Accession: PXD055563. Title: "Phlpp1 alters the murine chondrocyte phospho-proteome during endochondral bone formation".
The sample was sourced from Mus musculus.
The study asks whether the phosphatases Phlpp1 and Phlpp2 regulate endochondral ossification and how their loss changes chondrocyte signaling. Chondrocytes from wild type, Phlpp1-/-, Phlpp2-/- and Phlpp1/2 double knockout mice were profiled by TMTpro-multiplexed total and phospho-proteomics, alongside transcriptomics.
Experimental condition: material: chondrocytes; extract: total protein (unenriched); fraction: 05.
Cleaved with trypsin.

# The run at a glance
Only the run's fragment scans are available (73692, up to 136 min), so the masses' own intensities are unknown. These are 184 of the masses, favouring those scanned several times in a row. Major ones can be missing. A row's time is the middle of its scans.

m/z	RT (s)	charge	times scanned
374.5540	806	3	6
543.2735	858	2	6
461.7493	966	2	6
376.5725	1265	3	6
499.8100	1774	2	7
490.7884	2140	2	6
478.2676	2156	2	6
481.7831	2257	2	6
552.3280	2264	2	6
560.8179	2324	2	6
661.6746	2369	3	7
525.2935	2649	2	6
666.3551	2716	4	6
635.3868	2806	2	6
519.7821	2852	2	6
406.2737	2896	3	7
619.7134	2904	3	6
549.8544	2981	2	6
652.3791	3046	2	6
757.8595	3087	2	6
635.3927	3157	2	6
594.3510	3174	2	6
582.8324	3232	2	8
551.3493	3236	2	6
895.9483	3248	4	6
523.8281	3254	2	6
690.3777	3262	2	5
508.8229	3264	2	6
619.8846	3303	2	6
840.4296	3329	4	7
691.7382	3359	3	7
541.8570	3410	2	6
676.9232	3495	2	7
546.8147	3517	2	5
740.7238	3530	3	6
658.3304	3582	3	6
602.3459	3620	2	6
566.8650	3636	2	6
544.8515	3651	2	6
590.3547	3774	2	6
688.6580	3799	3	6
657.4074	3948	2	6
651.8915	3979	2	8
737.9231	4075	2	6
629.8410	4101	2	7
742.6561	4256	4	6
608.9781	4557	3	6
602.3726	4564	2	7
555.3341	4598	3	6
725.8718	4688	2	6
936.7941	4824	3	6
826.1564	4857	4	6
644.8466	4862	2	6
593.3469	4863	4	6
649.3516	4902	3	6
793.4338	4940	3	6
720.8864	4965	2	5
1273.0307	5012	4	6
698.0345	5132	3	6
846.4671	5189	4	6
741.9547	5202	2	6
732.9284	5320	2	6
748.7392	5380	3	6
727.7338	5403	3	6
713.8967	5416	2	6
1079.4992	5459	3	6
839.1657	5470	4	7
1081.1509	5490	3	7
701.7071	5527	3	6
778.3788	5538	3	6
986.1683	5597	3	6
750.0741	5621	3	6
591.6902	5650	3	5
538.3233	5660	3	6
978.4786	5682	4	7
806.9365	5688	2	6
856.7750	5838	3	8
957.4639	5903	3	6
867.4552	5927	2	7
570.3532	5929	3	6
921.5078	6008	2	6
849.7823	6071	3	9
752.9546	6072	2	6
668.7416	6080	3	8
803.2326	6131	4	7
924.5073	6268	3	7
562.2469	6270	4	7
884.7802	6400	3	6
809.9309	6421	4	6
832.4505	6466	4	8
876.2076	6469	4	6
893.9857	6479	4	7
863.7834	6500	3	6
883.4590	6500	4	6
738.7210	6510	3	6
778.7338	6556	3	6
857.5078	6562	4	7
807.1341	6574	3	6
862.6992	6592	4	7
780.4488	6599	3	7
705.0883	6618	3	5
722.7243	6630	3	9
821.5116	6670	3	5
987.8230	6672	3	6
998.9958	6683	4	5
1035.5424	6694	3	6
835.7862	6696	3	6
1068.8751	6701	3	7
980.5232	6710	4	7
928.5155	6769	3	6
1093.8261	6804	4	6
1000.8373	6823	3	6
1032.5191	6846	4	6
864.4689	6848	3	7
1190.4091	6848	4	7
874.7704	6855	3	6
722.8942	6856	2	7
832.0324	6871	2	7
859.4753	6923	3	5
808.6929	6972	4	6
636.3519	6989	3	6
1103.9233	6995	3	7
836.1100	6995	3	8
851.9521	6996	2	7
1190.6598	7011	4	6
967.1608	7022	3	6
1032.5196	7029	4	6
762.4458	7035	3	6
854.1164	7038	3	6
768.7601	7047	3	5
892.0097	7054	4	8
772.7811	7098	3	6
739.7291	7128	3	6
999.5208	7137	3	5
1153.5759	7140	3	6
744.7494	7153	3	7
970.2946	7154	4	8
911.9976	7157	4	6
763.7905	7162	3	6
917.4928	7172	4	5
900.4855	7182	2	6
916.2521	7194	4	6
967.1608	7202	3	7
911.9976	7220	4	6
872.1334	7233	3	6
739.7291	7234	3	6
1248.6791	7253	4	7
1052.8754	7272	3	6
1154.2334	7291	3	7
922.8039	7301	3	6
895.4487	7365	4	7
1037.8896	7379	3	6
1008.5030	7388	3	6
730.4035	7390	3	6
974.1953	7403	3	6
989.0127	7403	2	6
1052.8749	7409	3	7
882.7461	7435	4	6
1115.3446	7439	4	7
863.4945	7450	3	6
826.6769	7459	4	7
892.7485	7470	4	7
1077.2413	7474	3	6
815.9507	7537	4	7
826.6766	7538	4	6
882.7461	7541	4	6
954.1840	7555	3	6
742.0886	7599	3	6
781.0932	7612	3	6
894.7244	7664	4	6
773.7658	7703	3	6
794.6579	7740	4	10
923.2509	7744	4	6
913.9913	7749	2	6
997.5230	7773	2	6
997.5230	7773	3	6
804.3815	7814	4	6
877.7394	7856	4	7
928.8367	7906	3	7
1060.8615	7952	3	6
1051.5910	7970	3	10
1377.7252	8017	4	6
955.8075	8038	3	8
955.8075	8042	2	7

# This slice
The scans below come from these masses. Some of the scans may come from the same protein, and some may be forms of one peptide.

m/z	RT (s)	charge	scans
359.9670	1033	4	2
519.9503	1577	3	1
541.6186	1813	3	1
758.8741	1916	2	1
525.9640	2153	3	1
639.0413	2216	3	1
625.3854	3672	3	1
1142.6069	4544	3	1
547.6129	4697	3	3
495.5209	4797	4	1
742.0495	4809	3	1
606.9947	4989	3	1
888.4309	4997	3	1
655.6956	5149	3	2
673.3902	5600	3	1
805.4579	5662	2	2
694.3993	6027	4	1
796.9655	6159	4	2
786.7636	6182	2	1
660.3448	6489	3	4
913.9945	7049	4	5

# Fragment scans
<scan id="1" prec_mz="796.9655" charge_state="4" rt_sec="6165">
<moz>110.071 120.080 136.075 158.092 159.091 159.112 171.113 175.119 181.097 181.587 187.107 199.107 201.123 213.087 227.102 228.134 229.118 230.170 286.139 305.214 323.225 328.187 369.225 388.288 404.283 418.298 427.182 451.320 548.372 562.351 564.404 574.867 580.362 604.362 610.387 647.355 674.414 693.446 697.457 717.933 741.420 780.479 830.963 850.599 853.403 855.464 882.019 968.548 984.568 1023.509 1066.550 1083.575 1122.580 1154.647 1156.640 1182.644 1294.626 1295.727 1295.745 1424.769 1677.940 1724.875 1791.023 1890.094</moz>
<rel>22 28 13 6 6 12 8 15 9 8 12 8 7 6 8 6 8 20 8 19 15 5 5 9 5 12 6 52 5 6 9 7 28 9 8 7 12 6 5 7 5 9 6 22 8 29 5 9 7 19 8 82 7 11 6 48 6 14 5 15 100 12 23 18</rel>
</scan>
Assignment: [TMTpro]-LK[TMTpro]PSNAQSQDIVPTIGFSIEK[TMTpro] (prob. 0.99)
Protein: ADP-ribosylation factor-like protein 6 (Arl6, O88848)
Fragment ions: 120.08 = imm. F, 305.21 = cleaved tag, 328.19 = internal DIV, 418.30 = b1+, 451.32 = y1+, 562.35 = y2-H2O+, 574.87 = b5++, 580.36 = y2+, 610.39 = b6++, 674.41 = b7++, 693.45 = y3+, 717.93 = b8++, 780.48 = y4+, 830.96 = b10-NH3++, 850.60 = b2+, 984.57 = y6+, 1295.75 = y9+, 1677.94 = b10+, 1791.02 = b11+, 1890.09 = b12+

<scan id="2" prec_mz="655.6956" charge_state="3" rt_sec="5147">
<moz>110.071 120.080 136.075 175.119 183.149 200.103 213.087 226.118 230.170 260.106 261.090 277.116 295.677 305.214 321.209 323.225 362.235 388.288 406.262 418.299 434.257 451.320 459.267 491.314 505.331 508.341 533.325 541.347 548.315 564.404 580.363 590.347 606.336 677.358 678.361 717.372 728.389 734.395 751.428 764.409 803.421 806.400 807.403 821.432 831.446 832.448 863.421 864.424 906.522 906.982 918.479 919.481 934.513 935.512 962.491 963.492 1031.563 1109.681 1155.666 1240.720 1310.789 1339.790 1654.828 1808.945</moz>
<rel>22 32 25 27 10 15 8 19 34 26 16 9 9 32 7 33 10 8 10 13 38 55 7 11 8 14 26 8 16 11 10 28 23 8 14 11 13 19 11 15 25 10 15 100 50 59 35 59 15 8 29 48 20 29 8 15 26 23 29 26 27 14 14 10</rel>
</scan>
Assignment: [TMTpro]-EVGSSGLLSPQFQGVR (prob. 0.99)
Protein: Protein KHNYN (Khnyn, Q80U38)
Fragment ions: 120.08 = imm. F, 175.12 = y1+, 305.21 = cleaved tag, 406.26 = a1+, 434.26 = b1+, 459.27 = y4+, 505.33 = a2+, 533.33 = b2+, 590.35 = b3+, 606.34 = y5+, 717.37 = y6-NH3+, 734.40 = y6+, 764.41 = b5+, 803.42 = b6-H2O+, 821.43 = b6+, 831.45 = y7+, 906.52 = a7+, 918.48 = y8+, 934.51 = b7+, 1031.56 = y9+

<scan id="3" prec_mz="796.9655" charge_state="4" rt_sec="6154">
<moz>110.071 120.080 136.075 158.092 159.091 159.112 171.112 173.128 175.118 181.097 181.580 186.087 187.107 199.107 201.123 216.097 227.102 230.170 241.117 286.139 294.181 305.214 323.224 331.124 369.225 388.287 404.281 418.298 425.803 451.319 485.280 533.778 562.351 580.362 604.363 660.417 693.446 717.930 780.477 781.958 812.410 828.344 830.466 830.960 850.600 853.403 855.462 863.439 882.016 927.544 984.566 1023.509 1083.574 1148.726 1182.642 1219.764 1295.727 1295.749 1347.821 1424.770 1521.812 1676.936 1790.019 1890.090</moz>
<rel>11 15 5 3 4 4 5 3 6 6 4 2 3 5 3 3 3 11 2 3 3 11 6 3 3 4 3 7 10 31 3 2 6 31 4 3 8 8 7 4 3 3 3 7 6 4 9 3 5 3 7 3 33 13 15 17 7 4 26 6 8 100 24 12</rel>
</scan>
Same precursor as scan 1 and at about the same time. Recurring here: scan 1's b8++, b12+, y1+, y2+, y3+, y4+, y6+ and y9+.
Assignment: [TMTpro]-LK[TMTpro]PSNAQSQDIVPTIGFSIEK[TMTpro] (prob. 0.99)
Protein: ADP-ribosylation factor-like protein 6 (Arl6, O88848)
Fragment ions: 120.08 = imm. F, 305.21 = cleaved tag, 331.12 = internal SQD, 418.30 = b1+, 425.80 = b2++, 451.32 = y1+, 562.35 = y2-H2O+, 580.36 = y2+, 693.45 = y3+, 717.93 = b8++, 780.48 = y4+, 781.96 = b9++, 830.47 = b10-H2O++, 830.96 = b10-NH3++, 850.60 = b2+, 927.54 = y5+, 984.57 = y6+, 1148.73 = b5+, 1219.76 = b6+, 1295.75 = y9+, 1347.82 = b7+, 1890.09 = b12+

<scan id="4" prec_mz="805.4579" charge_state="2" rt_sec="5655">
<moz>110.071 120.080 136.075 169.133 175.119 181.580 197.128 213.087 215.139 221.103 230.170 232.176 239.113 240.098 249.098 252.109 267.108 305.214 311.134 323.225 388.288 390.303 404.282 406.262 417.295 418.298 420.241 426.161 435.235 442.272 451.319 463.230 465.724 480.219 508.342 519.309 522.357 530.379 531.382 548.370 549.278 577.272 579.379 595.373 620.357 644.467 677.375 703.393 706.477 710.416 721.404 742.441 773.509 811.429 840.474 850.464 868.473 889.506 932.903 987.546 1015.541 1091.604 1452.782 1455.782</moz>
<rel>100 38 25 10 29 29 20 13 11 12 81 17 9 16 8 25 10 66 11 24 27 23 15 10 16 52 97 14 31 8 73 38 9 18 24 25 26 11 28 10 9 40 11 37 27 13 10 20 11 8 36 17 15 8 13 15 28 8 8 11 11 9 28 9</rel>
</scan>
Assignment: [TMTpro]-DVTTFFSGK[TMTpro] (prob. 0.99)
Protein: ADP-ribosylation factor GTPase-activating protein 1 (Arfgap1, Q9EPJ9)
Fragment ions: 120.08 = imm. F, 305.21 = cleaved tag, 420.24 = b1+, 451.32 = y1+, 508.34 = y2+, 519.31 = b2+, 595.37 = y3+, 620.36 = b3+, 703.39 = b4-H2O+, 721.40 = b4+, 742.44 = y4+, 840.47 = a5+, 850.46 = b5-H2O+, 868.47 = b5+, 889.51 = y5+, 987.55 = a6+, 1015.54 = b6+, 1091.60 = y7+

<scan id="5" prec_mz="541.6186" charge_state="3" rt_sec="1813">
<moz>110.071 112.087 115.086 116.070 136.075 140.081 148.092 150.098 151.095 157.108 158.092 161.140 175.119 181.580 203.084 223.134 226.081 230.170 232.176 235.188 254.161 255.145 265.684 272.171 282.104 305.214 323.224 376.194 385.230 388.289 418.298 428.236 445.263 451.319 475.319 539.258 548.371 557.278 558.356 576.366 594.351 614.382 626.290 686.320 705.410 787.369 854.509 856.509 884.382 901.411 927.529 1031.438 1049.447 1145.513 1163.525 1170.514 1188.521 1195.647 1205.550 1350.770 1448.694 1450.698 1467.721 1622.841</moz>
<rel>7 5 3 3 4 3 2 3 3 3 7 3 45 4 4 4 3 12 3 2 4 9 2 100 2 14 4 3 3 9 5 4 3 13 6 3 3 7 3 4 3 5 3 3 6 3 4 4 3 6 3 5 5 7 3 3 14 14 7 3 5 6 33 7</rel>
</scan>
Assignment: [TMTpro]-IGTENTEENRR (prob. 0.99)
Protein: Fructose-bisphosphate aldolase A (Aldoa, P05064)
Fragment ions: 112.09 = imm. R-NH3, 157.11 = y1-H2O+, 158.09 = y1-NH3+, 175.12 = y1+, 223.13 = y3++, 305.21 = cleaved tag, 418.30 = b1+, 428.24 = y3-NH3+, 445.26 = y3+, 475.32 = b2+, 548.37 = a3+, 557.28 = y4-NH3+, 558.36 = b3-H2O+, 576.37 = b3+, 686.32 = y5-NH3+, 705.41 = b4+, 787.37 = y6-NH3+, 901.41 = y7-NH3+, 1188.52 = y10-NH3+, 1205.55 = y10+, 1622.84 = parent+

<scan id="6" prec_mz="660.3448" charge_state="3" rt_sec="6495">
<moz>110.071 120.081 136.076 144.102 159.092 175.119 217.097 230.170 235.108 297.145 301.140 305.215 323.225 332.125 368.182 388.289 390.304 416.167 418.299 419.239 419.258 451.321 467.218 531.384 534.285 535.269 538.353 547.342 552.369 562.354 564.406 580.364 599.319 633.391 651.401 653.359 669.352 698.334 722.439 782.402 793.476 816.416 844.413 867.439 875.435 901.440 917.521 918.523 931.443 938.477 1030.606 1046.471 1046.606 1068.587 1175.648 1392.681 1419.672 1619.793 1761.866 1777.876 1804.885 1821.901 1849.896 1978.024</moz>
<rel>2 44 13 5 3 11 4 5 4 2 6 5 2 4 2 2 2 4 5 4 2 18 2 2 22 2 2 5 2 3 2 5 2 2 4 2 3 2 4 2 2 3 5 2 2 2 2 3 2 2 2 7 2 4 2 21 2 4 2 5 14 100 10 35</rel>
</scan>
Assignment: not identified

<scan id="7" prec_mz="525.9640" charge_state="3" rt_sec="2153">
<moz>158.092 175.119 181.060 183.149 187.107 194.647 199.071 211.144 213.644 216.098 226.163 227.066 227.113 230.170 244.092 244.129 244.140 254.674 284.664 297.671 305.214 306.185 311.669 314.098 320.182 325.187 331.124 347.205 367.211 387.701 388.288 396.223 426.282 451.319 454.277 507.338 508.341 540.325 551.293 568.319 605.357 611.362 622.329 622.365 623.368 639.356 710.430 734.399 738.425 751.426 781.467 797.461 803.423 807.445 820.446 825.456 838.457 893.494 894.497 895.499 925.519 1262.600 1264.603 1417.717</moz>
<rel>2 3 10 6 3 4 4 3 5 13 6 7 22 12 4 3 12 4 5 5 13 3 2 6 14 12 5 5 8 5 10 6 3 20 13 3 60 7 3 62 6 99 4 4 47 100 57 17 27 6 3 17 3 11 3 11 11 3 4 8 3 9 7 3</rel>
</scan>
Assignment: SRPLNAVSQDGK[TMTpro] (prob. 0.99)
Protein: Y-box-binding protein 3 (Ybx3, Q9JKB3)
Fragment ions: 183.15 = internal PL-CO, 187.11 = internal VS, 211.14 = internal PL, 216.10 = internal SQ, 226.16 = y1++, 227.11 = b2-NH3+, 244.09 = internal QD, 244.14 = b2+, 254.67 = y2++, 284.66 = b5++, 305.21 = cleaved tag, 311.67 = b6-NH3++, 320.18 = b6++, 325.19 = internal PLN, 331.12 = internal SQD, 367.21 = y4-H2O++, 396.22 = internal PLNA, 426.28 = a4+, 451.32 = y1+, 454.28 = b4+, 508.34 = y2+, 540.33 = a5+, 551.29 = b5-NH3+, 568.32 = b5+, 605.36 = y3-H2O+, 611.36 = a6+, 622.33 = b6-NH3+, 623.37 = y3+, 639.36 = b6+, 710.43 = a7+, 734.40 = y4-NH3+, 738.43 = b7+, 751.43 = y4+, 797.46 = a8+, 807.45 = b8-H2O+, 820.45 = y5-H2O+, 825.46 = b8+, 838.46 = y5+

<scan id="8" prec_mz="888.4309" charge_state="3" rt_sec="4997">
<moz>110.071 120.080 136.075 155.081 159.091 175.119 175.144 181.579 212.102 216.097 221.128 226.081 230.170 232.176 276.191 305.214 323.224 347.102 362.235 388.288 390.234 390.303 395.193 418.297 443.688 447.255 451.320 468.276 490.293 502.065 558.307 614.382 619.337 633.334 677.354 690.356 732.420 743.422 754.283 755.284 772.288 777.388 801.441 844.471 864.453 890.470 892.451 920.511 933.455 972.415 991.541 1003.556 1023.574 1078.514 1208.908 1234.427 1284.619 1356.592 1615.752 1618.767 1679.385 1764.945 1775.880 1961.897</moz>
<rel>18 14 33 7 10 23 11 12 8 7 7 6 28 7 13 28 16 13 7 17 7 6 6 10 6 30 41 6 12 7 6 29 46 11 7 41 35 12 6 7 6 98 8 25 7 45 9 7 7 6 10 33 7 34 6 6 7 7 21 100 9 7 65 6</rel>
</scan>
Assignment: [TMTpro]-GQELC[Carbamidomethyl]ADYSENTFTEYK[TMTpro] (prob. 0.99)
Protein: Vitamin D-binding protein (GC, Q3MHN5, Bos taurus), a common contaminant
Fragment ions: 120.08 = imm. F, 136.08 = imm. Y, 305.21 = cleaved tag, 347.10 = internal C[Carbamidomethyl]AD, 362.24 = b1+, 451.32 = y1+, 490.29 = b2+, 614.38 = y2+, 619.34 = b3+, 732.42 = b4+, 743.42 = y3+, 844.47 = y4+, 864.45 = a5+, 892.45 = b5+, 991.54 = y5+, 1078.51 = b7+

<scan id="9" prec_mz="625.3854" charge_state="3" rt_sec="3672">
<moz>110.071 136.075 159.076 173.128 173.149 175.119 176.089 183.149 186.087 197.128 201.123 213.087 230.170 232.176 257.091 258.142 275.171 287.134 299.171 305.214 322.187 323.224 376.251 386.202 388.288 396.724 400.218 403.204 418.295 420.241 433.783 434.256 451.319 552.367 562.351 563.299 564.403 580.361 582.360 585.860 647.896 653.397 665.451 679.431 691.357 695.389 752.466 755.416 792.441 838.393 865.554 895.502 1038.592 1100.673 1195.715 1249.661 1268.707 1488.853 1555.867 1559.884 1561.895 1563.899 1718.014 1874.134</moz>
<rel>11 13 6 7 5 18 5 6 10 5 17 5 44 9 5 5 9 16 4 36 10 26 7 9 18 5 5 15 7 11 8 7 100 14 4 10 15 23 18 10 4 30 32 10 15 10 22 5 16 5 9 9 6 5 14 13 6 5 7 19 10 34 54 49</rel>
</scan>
Assignment: [TMTpro]-K[TMTpro]ELSEVEK[TMTpro] (prob. 0.98)
Protein: Lysine-specific demethylase 2A (Kdm2a, P59997)
Fragment ions: 299.17 = y5+++, 305.21 = cleaved tag, 433.78 = b2++, 451.32 = y1+, 562.35 = y2-H2O+, 580.36 = y2+, 647.90 = b6++, 679.43 = y3+, 895.50 = y5+, 1195.72 = b5+, 1874.13 = parent+

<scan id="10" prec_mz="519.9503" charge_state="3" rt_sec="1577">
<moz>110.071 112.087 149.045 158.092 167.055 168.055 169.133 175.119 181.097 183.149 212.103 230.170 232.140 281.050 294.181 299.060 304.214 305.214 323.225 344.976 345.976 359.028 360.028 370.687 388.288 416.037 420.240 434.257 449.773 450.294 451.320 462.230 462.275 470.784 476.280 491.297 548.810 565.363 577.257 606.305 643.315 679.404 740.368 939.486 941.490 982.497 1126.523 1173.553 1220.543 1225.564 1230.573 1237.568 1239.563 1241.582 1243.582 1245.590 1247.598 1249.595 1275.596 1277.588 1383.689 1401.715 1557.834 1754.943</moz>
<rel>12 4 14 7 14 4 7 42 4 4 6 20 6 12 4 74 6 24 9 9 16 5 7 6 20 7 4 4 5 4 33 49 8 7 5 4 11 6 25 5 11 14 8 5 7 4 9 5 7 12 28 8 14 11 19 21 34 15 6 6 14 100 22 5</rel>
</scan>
Assignment: [TMTpro]-EK[TMTpro]DDASER (prob. 0.95)
Protein: THAP domain-containing protein 1 (Thap1, Q8CHW1)
Fragment ions: 112.09 = imm. R-NH3, 158.09 = y1-NH3+, 175.12 = y1+, 305.21 = cleaved tag, 434.26 = b1+, 462.23 = y4+, 491.30 = b3++, 548.81 = b4++, 577.26 = y5+, 1557.83 = parent+

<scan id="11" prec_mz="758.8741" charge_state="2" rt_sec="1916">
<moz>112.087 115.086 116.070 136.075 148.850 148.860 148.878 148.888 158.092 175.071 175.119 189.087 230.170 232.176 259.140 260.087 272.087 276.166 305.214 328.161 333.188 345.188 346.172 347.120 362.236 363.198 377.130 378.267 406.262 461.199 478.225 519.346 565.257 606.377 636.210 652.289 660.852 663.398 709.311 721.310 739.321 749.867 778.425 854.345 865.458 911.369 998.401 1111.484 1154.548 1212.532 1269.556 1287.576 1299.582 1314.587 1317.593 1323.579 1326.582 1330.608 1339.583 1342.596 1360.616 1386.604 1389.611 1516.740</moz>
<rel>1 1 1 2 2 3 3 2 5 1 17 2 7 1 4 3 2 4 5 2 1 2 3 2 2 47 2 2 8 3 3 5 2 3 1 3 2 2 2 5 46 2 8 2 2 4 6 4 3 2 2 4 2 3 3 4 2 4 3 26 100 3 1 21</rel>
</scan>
Assignment: [TMTpro]-TLSGDSSSDSTR (prob. 0.99)
Protein: Lysine-specific demethylase 2A (Kdm2a, P59997)
Fragment ions: 112.09 = imm. R-NH3, 158.09 = y1-NH3+, 175.07 = internal SS, 175.12 = y1+, 189.09 = internal ST, 259.14 = y2-NH3+, 260.09 = internal SGD, 276.17 = y2+, 305.21 = cleaved tag, 345.19 = y3-H2O+, 346.17 = y3-NH3+, 347.12 = internal SGDS, 363.20 = y3+, 377.13 = internal DSSS, 378.27 = a1+, 406.26 = b1+, 461.20 = y4-NH3+, 478.23 = y4+, 519.35 = b2+, 565.26 = y5+, 606.38 = b3+, 652.29 = y6+, 663.40 = b4+, 721.31 = y7-H2O+, 739.32 = y7+, 749.87 = parent-H2O++, 778.43 = b5+, 854.35 = y8+, 865.46 = b6+, 911.37 = y9+, 998.40 = y10+, 1111.48 = y11+, 1154.55 = b9+, 1516.74 = parent+

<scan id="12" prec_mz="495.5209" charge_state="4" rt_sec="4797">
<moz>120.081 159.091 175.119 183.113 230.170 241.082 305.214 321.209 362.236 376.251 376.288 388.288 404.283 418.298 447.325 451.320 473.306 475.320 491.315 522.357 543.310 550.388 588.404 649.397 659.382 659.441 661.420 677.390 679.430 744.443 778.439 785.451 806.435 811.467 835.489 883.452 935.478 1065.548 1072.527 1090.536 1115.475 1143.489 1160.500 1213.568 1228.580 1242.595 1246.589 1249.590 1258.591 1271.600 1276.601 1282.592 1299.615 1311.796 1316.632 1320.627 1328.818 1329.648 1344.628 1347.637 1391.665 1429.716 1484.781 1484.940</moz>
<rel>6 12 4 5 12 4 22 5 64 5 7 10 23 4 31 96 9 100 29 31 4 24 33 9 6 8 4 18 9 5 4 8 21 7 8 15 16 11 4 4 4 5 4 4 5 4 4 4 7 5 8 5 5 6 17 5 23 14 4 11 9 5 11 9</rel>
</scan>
Assignment: [TMTpro]-GILAADESTGSIAK[TMTpro] plus a calcium ion in place of two protons (+37.947 Da), site not determined (prob. 0.90)
Protein: Fructose-bisphosphate aldolase A (Aldoa, P05064)
Fragment ions: 305.21 = cleaved tag, 362.24 = b1+, 447.33 = a2+, 451.32 = y1+, 475.32 = b2+, 522.36 = y2+, 588.40 = b3+, 659.44 = b4+, 1249.59 = y9+, 1316.63 = a11+, 1320.63 = y10+, 1344.63 = b11+, 1391.67 = y11+

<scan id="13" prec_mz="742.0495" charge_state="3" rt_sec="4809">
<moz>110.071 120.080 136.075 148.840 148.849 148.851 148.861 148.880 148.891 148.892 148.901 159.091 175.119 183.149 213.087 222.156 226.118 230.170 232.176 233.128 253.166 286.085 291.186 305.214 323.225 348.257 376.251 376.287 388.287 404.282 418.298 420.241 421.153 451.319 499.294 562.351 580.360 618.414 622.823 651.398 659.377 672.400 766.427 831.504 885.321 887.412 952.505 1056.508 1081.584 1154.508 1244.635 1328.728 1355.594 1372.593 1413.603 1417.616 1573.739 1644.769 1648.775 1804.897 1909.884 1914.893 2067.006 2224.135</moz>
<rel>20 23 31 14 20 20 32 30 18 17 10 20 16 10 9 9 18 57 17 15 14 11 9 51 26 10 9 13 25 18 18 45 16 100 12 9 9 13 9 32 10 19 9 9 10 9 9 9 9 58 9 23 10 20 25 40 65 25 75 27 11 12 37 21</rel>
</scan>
Assignment: [TMTpro]-DIRPYC[Carbamidomethyl]YWDAEK[TMTpro] (prob. 0.99)
Protein: Aspartate aminotransferase, cytoplasmic (Got1, P05201)
Fragment ions: 136.08 = imm. Y, 159.09 = imm. W, 305.21 = cleaved tag, 420.24 = b1+, 421.15 = internal PYC[Carbamidomethyl], 451.32 = y1+, 562.35 = y2-H2O+, 580.36 = y2+, 651.40 = y3+, 672.40 = b3-NH3+, 766.43 = y4+, 885.32 = internal PYC[Carbamidomethyl]YWD, 887.41 = b11++, 952.51 = y5+, 1573.74 = b9+, 1644.77 = b10+, 1804.90 = y11+, 2224.14 = parent+

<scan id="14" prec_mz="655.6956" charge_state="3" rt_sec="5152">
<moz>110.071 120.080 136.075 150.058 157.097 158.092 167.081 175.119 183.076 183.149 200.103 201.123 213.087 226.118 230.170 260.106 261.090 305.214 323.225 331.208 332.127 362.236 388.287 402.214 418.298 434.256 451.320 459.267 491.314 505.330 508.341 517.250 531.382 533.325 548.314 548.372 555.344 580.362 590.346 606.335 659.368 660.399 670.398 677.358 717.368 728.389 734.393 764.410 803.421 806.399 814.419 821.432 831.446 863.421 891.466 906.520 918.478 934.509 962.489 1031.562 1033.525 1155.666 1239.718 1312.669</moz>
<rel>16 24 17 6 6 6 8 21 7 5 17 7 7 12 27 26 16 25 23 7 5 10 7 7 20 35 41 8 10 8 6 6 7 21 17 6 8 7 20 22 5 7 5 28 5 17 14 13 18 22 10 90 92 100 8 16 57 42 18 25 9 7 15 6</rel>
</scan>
Same precursor as scan 2 and at about the same time. Shared peaks include that scan's b7+, y1+, y4+, y5+, y6+, y7+, y8+ and y9+.
Assignment: [TMTpro]-EVGSSGLLSPQFQGVR (prob. 0.99)
Protein: Protein KHNYN (Khnyn, Q80U38)
Fragment ions: 120.08 = imm. F, 157.10 = internal VG, 158.09 = y1-NH3+, 175.12 = y1+, 201.12 = internal LS, 226.12 = internal PQ, 305.21 = cleaved tag, 331.21 = y3+, 434.26 = b1+, 459.27 = y4+, 505.33 = a2+, 533.33 = b2+, 590.35 = b3+, 606.34 = y5+, 659.37 = b4-H2O+, 717.37 = y6-NH3+, 734.39 = y6+, 764.41 = b5+, 803.42 = b6-H2O+, 814.42 = y7-NH3+, 821.43 = b6+, 831.45 = y7+, 906.52 = a7+, 918.48 = y8+, 934.51 = b7+, 1031.56 = y9+

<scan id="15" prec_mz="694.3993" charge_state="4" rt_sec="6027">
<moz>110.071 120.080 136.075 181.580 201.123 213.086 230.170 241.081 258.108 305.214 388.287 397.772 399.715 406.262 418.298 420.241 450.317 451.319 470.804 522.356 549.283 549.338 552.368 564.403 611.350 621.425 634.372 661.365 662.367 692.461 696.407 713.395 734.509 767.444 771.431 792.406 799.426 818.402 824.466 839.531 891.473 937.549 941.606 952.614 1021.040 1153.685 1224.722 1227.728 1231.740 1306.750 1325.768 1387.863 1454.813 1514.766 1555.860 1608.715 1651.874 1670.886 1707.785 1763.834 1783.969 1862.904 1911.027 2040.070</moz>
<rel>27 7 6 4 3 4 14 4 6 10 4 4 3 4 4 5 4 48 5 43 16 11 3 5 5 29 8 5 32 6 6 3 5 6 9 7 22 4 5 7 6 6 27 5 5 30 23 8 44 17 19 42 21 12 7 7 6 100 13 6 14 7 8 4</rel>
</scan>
Assignment: [TMTpro]-GK[TMTpro]FPDATETDLQELVAK[TMTpro] (prob. 0.99)
Protein: Vitamin D-binding protein (GC, Q3MHN5, Bos taurus), a common contaminant
Fragment ions: 120.08 = imm. F, 213.09 = internal PD, 258.11 = internal QE, 305.21 = cleaved tag, 397.77 = b2++, 451.32 = y1+, 522.36 = y2+, 621.43 = y3+, 734.51 = y4+, 941.61 = b3+, 1021.04 = b13++, 1153.69 = b5+, 1224.72 = b6+, 1325.77 = b7+, 1454.81 = b8+, 1555.86 = b9+, 1670.89 = b10+, 1783.97 = b11+

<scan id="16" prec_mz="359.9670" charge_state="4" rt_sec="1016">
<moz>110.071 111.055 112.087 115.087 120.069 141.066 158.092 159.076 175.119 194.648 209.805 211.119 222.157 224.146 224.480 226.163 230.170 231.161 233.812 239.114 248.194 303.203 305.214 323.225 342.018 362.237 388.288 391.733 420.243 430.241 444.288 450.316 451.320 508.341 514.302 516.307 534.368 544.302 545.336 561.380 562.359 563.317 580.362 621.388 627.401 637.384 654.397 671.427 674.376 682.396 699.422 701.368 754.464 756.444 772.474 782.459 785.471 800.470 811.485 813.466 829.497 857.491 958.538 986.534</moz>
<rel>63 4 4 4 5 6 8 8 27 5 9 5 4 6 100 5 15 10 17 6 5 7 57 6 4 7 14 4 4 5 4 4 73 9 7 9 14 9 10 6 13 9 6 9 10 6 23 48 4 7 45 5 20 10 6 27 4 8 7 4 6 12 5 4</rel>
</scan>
Assignment: [TMTpro]-RTHTGEK[TMTpro] (prob. 0.99)
Protein: Transcription factor Sp1 (Sp1, O89090) (or a close relative)
Fragment ions: 110.07 = imm. H, 112.09 = imm. R-NH3, 141.07 = internal TG-H2O, 159.08 = internal TG, 211.12 = internal TH-CO, 226.16 = y1++, 231.16 = b1++, 233.81 = b3+++, 239.11 = internal TH, 305.21 = cleaved tag, 391.73 = b4-H2O++, 420.24 = b5-H2O++, 451.32 = y1+, 534.37 = a2+, 545.34 = b2-NH3+, 562.36 = b2+, 580.36 = y2+, 637.38 = y3+, 671.43 = a3+, 682.40 = b3-NH3+, 699.42 = b3+, 772.47 = a4+, 782.46 = b4-H2O+, 800.47 = b4+, 829.50 = a5+, 857.49 = b5+, 958.54 = a6+, 986.53 = b6+

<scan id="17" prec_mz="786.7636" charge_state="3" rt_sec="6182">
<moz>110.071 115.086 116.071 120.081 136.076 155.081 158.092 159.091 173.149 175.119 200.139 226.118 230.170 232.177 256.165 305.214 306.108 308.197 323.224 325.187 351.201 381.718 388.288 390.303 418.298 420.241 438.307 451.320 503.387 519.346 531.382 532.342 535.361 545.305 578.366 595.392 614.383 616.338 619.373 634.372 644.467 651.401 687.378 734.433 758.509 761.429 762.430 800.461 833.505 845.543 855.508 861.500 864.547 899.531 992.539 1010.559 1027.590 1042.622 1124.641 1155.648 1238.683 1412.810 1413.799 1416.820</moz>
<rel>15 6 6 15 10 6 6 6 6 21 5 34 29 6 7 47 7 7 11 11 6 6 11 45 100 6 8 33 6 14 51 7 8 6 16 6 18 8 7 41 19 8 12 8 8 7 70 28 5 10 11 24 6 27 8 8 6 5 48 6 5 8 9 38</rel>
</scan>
Assignment: [TMTpro]-LTDQVMQNPQVLAALQER (prob. 0.99)
Protein: Nucleosome assembly protein 1-like 4 (Nap1l4, Q78ZA7)
Fragment ions: 158.09 = y1-NH3+, 175.12 = y1+, 226.12 = internal PQ, 256.17 = internal LAA, 305.21 = cleaved tag, 325.19 = internal PQV, 390.30 = a1+, 418.30 = b1+, 519.35 = b2+, 545.31 = y4+, 616.34 = y5+, 634.37 = b3+, 687.38 = y6+, 734.43 = a4+, 762.43 = b4+, 800.46 = y7+, 833.51 = a5+, 861.50 = b5+, 899.53 = y8+, 992.54 = b6+, 1010.56 = y9-NH3+, 1027.59 = y9+, 1124.64 = y10+, 1238.68 = y11+

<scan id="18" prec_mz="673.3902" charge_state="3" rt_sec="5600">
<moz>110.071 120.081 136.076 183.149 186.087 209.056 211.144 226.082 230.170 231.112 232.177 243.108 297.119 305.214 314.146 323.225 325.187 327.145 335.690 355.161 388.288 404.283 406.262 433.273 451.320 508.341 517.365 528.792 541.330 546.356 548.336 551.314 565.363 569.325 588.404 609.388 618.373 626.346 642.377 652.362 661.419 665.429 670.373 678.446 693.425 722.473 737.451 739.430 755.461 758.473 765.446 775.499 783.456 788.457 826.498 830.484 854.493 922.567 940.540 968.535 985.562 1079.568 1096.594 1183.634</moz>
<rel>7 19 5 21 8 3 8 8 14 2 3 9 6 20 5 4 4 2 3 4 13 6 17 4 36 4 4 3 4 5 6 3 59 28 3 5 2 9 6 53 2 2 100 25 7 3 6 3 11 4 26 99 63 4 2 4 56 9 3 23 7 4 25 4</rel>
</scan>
Assignment: [TMTpro]-TYTIANQFPLNK[TMTpro] (prob. 0.99)
Protein: Phenylalanine--tRNA ligase beta subunit (Farsb, Q9WUA2)
Fragment ions: 120.08 = imm. F, 136.08 = imm. Y, 183.15 = internal PL-CO, 186.09 = internal AN, 211.14 = internal PL, 243.11 = internal NQ, 305.21 = cleaved tag, 314.15 = internal ANQ, 325.19 = internal PLN, 406.26 = b1+, 451.32 = y1+, 541.33 = a2+, 548.34 = y2-NH3+, 551.31 = b2-H2O+, 565.36 = y2+, 569.33 = b2+, 642.38 = a3+, 652.36 = b3-H2O+, 661.42 = y3-NH3+, 670.37 = b3+, 678.45 = y3+, 755.46 = a4+, 758.47 = y4-NH3+, 765.45 = b4-H2O+, 775.50 = y4+, 783.46 = b4+, 826.50 = a5+, 854.49 = b5+, 922.57 = y5+, 940.54 = a6+, 968.54 = b6+, 1079.57 = b7-NH3+, 1096.59 = b7+
Probable second peptide in the scan: [TMTpro]-QLFHPEQLITGK[TMTpro] [z=3] - 508.34 = y2+, 546.36 = b2+, 609.39 = y3+, 693.43 = b3+, 722.47 = y4+, 830.48 = b4+

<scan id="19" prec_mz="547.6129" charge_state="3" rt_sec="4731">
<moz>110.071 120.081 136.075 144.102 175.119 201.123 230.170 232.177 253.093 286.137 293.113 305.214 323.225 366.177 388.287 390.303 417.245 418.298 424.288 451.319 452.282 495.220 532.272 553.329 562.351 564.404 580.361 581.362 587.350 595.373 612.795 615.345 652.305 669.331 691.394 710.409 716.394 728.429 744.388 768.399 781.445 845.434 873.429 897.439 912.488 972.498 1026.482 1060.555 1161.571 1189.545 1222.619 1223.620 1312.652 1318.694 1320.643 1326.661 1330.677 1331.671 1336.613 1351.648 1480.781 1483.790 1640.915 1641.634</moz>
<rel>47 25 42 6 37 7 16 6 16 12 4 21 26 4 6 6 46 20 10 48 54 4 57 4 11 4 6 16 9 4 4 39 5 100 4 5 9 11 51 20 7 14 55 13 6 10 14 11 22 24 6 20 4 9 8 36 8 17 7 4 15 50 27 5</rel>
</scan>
Assignment: [TMTpro]-FYEEVHDLER (prob. 0.99)
Protein: Nucleosome assembly protein 1-like 4 (Nap1l4, Q78ZA7) (or a close relative)
Fragment ions: 110.07 = imm. H, 120.08 = imm. F, 136.08 = imm. Y, 175.12 = y1+, 253.09 = internal HD, 293.11 = internal YE, 305.21 = cleaved tag, 366.18 = internal EVH, 417.25 = y3+, 424.29 = a1+, 452.28 = b1+, 495.22 = internal EEVH, 532.27 = y4+, 587.35 = a2+, 612.80 = b7++, 615.35 = b2+, 652.31 = y5-NH3+, 669.33 = y5+, 716.39 = a3+, 744.39 = b3+, 768.40 = y6+, 845.43 = a4+, 873.43 = b4+, 897.44 = y7+, 972.50 = b5+, 1026.48 = y8+, 1189.55 = y9+

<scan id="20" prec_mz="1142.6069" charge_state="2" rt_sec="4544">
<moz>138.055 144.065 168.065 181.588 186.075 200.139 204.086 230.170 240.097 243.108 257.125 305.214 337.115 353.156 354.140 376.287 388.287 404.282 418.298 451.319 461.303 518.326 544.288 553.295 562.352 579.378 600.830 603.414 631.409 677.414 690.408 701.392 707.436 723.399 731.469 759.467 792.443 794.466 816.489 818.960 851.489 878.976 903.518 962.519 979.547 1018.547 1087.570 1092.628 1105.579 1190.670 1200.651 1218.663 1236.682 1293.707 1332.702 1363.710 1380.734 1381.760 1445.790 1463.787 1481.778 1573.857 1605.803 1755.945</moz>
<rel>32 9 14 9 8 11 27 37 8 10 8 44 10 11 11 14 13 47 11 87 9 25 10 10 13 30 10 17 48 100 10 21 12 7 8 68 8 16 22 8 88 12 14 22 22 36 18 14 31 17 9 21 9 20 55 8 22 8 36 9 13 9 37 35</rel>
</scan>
Assignment: [TMTpro]-QQNQTSGGSLQGSQQK[TMTpro] (prob. 0.99)
Protein: Transcription factor Sp1 (Sp1, O89090)
Fragment ions: 305.21 = cleaved tag, 451.32 = y1+, 562.35 = y2-NH3+, 579.38 = y2+, 690.41 = y3-NH3+, 707.44 = y3+, 794.47 = y4+, 851.49 = y5+, 962.52 = y6-NH3+, 979.55 = y6+, 1092.63 = y7+, 1218.66 = y9-H2O+, 1236.68 = y9+, 1293.71 = y10+, 1363.71 = y11-NH3+, 1380.73 = y11+, 1481.78 = y12+

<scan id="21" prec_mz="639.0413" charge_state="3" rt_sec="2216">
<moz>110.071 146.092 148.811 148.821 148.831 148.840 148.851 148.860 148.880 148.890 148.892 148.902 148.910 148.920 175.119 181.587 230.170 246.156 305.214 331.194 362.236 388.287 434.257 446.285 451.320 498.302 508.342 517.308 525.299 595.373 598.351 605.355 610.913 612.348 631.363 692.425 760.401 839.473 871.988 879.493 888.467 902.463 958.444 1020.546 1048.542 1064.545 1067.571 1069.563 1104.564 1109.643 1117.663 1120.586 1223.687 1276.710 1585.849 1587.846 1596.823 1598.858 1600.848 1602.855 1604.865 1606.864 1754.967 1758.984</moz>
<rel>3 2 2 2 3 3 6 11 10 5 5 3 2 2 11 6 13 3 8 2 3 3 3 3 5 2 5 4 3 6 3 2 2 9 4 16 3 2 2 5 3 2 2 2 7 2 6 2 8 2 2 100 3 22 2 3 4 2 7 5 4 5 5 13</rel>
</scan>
Assignment: [TMTpro]-EK[TMTpro]ENNPSGK[TMTpro] (prob. 0.90)
Protein: Lysine-specific demethylase 2A (Kdm2a, P59997)
Fragment ions: 305.21 = cleaved tag, 434.26 = b1+, 451.32 = y1+, 498.30 = b3++, 508.34 = y2+, 595.37 = y3+, 612.35 = b5++, 692.43 = y4+, 1109.64 = b4+, 1223.69 = b5+

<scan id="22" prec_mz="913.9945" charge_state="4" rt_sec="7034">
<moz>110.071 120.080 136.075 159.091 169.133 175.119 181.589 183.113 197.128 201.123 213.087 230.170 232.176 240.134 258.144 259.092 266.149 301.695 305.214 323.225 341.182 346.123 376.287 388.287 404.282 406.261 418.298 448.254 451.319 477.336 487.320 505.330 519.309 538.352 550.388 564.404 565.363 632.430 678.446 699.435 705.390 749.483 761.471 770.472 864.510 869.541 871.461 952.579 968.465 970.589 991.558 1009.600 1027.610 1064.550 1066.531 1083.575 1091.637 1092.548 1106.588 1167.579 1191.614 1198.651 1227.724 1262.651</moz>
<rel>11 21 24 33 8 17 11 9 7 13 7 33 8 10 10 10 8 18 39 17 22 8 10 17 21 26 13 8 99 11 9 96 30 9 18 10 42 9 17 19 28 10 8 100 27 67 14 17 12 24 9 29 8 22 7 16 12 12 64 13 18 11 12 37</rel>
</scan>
Assignment: [TMTpro]-TVPPAVTGVTFLSGGQSEEEASINLN[Deamidated]AINK[TMTpro] (prob. 0.85); alternatively something unlisted (prob. 0.15)
Protein: Fructose-bisphosphate aldolase A (Aldoa, P05064)
Fragment ions: 120.08 = imm. F, 169.13 = internal VP-CO, 183.11 = internal VT-H2O, 197.13 = internal VP, 201.12 = internal VT, 240.13 = internal VTG-H2O, 258.14 = internal VTG, 259.09 = internal EE, 266.15 = internal PPA, 305.21 = cleaved tag, 346.12 = internal SEE, 406.26 = b1+, 451.32 = y1+, 477.34 = a2+, 487.32 = b2-H2O+, 505.33 = b2+, 565.36 = y2+, 678.45 = y3+, 699.44 = b4+, 749.48 = y4+, 770.47 = b5+, 864.51 = y5+, 869.54 = b6+, 952.58 = b7-H2O+, 970.59 = b7+, 1009.60 = b8-H2O+, 1027.61 = b8+, 1091.64 = y7+, 1227.72 = b10+

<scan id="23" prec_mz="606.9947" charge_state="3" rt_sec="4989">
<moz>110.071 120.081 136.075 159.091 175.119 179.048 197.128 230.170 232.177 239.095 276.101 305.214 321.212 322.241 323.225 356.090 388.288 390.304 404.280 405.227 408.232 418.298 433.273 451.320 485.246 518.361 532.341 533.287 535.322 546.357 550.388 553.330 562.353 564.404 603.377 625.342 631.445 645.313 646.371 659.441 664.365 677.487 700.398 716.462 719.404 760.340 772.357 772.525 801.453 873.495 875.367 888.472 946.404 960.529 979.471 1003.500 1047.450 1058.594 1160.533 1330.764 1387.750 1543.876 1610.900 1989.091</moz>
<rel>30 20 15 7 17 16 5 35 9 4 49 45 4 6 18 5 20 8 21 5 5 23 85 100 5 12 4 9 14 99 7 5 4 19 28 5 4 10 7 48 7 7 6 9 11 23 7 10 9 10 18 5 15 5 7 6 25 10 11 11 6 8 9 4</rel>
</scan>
Assignment: [TMTpro]-QLLLTADDRVNPC[Carbamidomethyl] (prob. 0.99)
Protein: Fructose-bisphosphate aldolase A (Aldoa, P05064)
Fragment ions: 179.05 = y1+, 276.10 = y2+, 305.21 = cleaved tag, 433.27 = b1+, 485.25 = internal DRVN, 518.36 = a2+, 546.36 = b2+, 631.45 = a3+, 645.31 = y5+, 659.44 = b3+, 760.34 = y6+, 772.53 = b4+, 875.37 = y7+, 946.40 = y8+, 1047.45 = y9+, 1160.53 = y10+, 1330.76 = b9+, 1543.88 = b11+

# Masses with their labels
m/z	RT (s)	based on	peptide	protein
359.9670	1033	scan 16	[TMTpro]-RTHTGEK[TMTpro]	Sp1 (or a close relative)
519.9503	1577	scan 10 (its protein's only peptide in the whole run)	[TMTpro]-EK[TMTpro]DDASER	Thap1 (rests on one peptide)
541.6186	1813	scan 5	[TMTpro]-IGTENTEENRR	Aldoa
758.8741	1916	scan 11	[TMTpro]-TLSGDSSSDSTR	Kdm2a
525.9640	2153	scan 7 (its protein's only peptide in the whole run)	SRPLNAVSQDGK[TMTpro]	Ybx3 (rests on one peptide)
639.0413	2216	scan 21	[TMTpro]-EK[TMTpro]ENNPSGK[TMTpro]	Kdm2a
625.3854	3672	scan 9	[TMTpro]-K[TMTpro]ELSEVEK[TMTpro]	Kdm2a
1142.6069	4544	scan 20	[TMTpro]-QQNQTSGGSLQGSQQK[TMTpro]	Sp1
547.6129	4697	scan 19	[TMTpro]-FYEEVHDLER	Nap1l4 (or a close relative)
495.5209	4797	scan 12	[TMTpro]-GILAADESTGSIAK[TMTpro] with a calcium ion in place of two protons (+37.947 Da); the site is not settled	Aldoa
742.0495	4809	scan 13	[TMTpro]-DIRPYC[Carbamidomethyl]YWDAEK[TMTpro]	Got1
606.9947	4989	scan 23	[TMTpro]-QLLLTADDRVNPC[Carbamidomethyl]	Aldoa
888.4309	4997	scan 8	[TMTpro]-GQELC[Carbamidomethyl]ADYSENTFTEYK[TMTpro]	GC of Bos taurus, a contaminant
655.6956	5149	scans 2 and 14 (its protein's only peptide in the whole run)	[TMTpro]-EVGSSGLLSPQFQGVR	Khnyn (rests on one peptide)
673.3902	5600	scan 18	[TMTpro]-TYTIANQFPLNK[TMTpro]	Farsb
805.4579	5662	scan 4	[TMTpro]-DVTTFFSGK[TMTpro]	Arfgap1
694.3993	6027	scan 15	[TMTpro]-GK[TMTpro]FPDATETDLQELVAK[TMTpro]	GC of Bos taurus, a contaminant
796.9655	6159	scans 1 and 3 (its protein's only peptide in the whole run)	[TMTpro]-LK[TMTpro]PSNAQSQDIVPTIGFSIEK[TMTpro]	Arl6 (rests on one peptide)
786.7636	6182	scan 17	[TMTpro]-LTDQVMQNPQVLAALQER	Nap1l4
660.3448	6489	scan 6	unknown	-
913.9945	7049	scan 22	[TMTpro]-TVPPAVTGVTFLSGGQSEEEASINLN[Deamidated]AINK[TMTpro]	Aldoa

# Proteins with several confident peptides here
- Scans 5, 12, 22 and 23: 4 peptides of Fructose-bisphosphate aldolase A (Aldoa, P05064). These scans cover residues 29-42, 47-57, 61-73 and 260-289 of its 364 residues.
- Scans 8 and 15: 2 peptides of Vitamin D-binding protein (GC, Q3MHN5, Bos taurus), a common contaminant. These scans cover residues 402-418 and 427-443 of its 474 residues.
- Scans 9, 11 and 21: 3 peptides of Lysine-specific demethylase 2A (Kdm2a, P59997). These scans cover residues 420-431 and 775-791 of its 1161 residues.
- Scans 16 and 20: 2 peptides of Transcription factor Sp1 (Sp1, O89090). These scans cover residues 373-388 and 679-685 of its 784 residues. 1 of the peptides could also come from a close relative.
- Scans 17 and 19: 2 peptides of Nucleosome assembly protein 1-like 4 (Nap1l4, Q78ZA7). These scans cover residues 27-44 and 84-93 of its 375 residues. 1 of the peptides could also come from a close relative.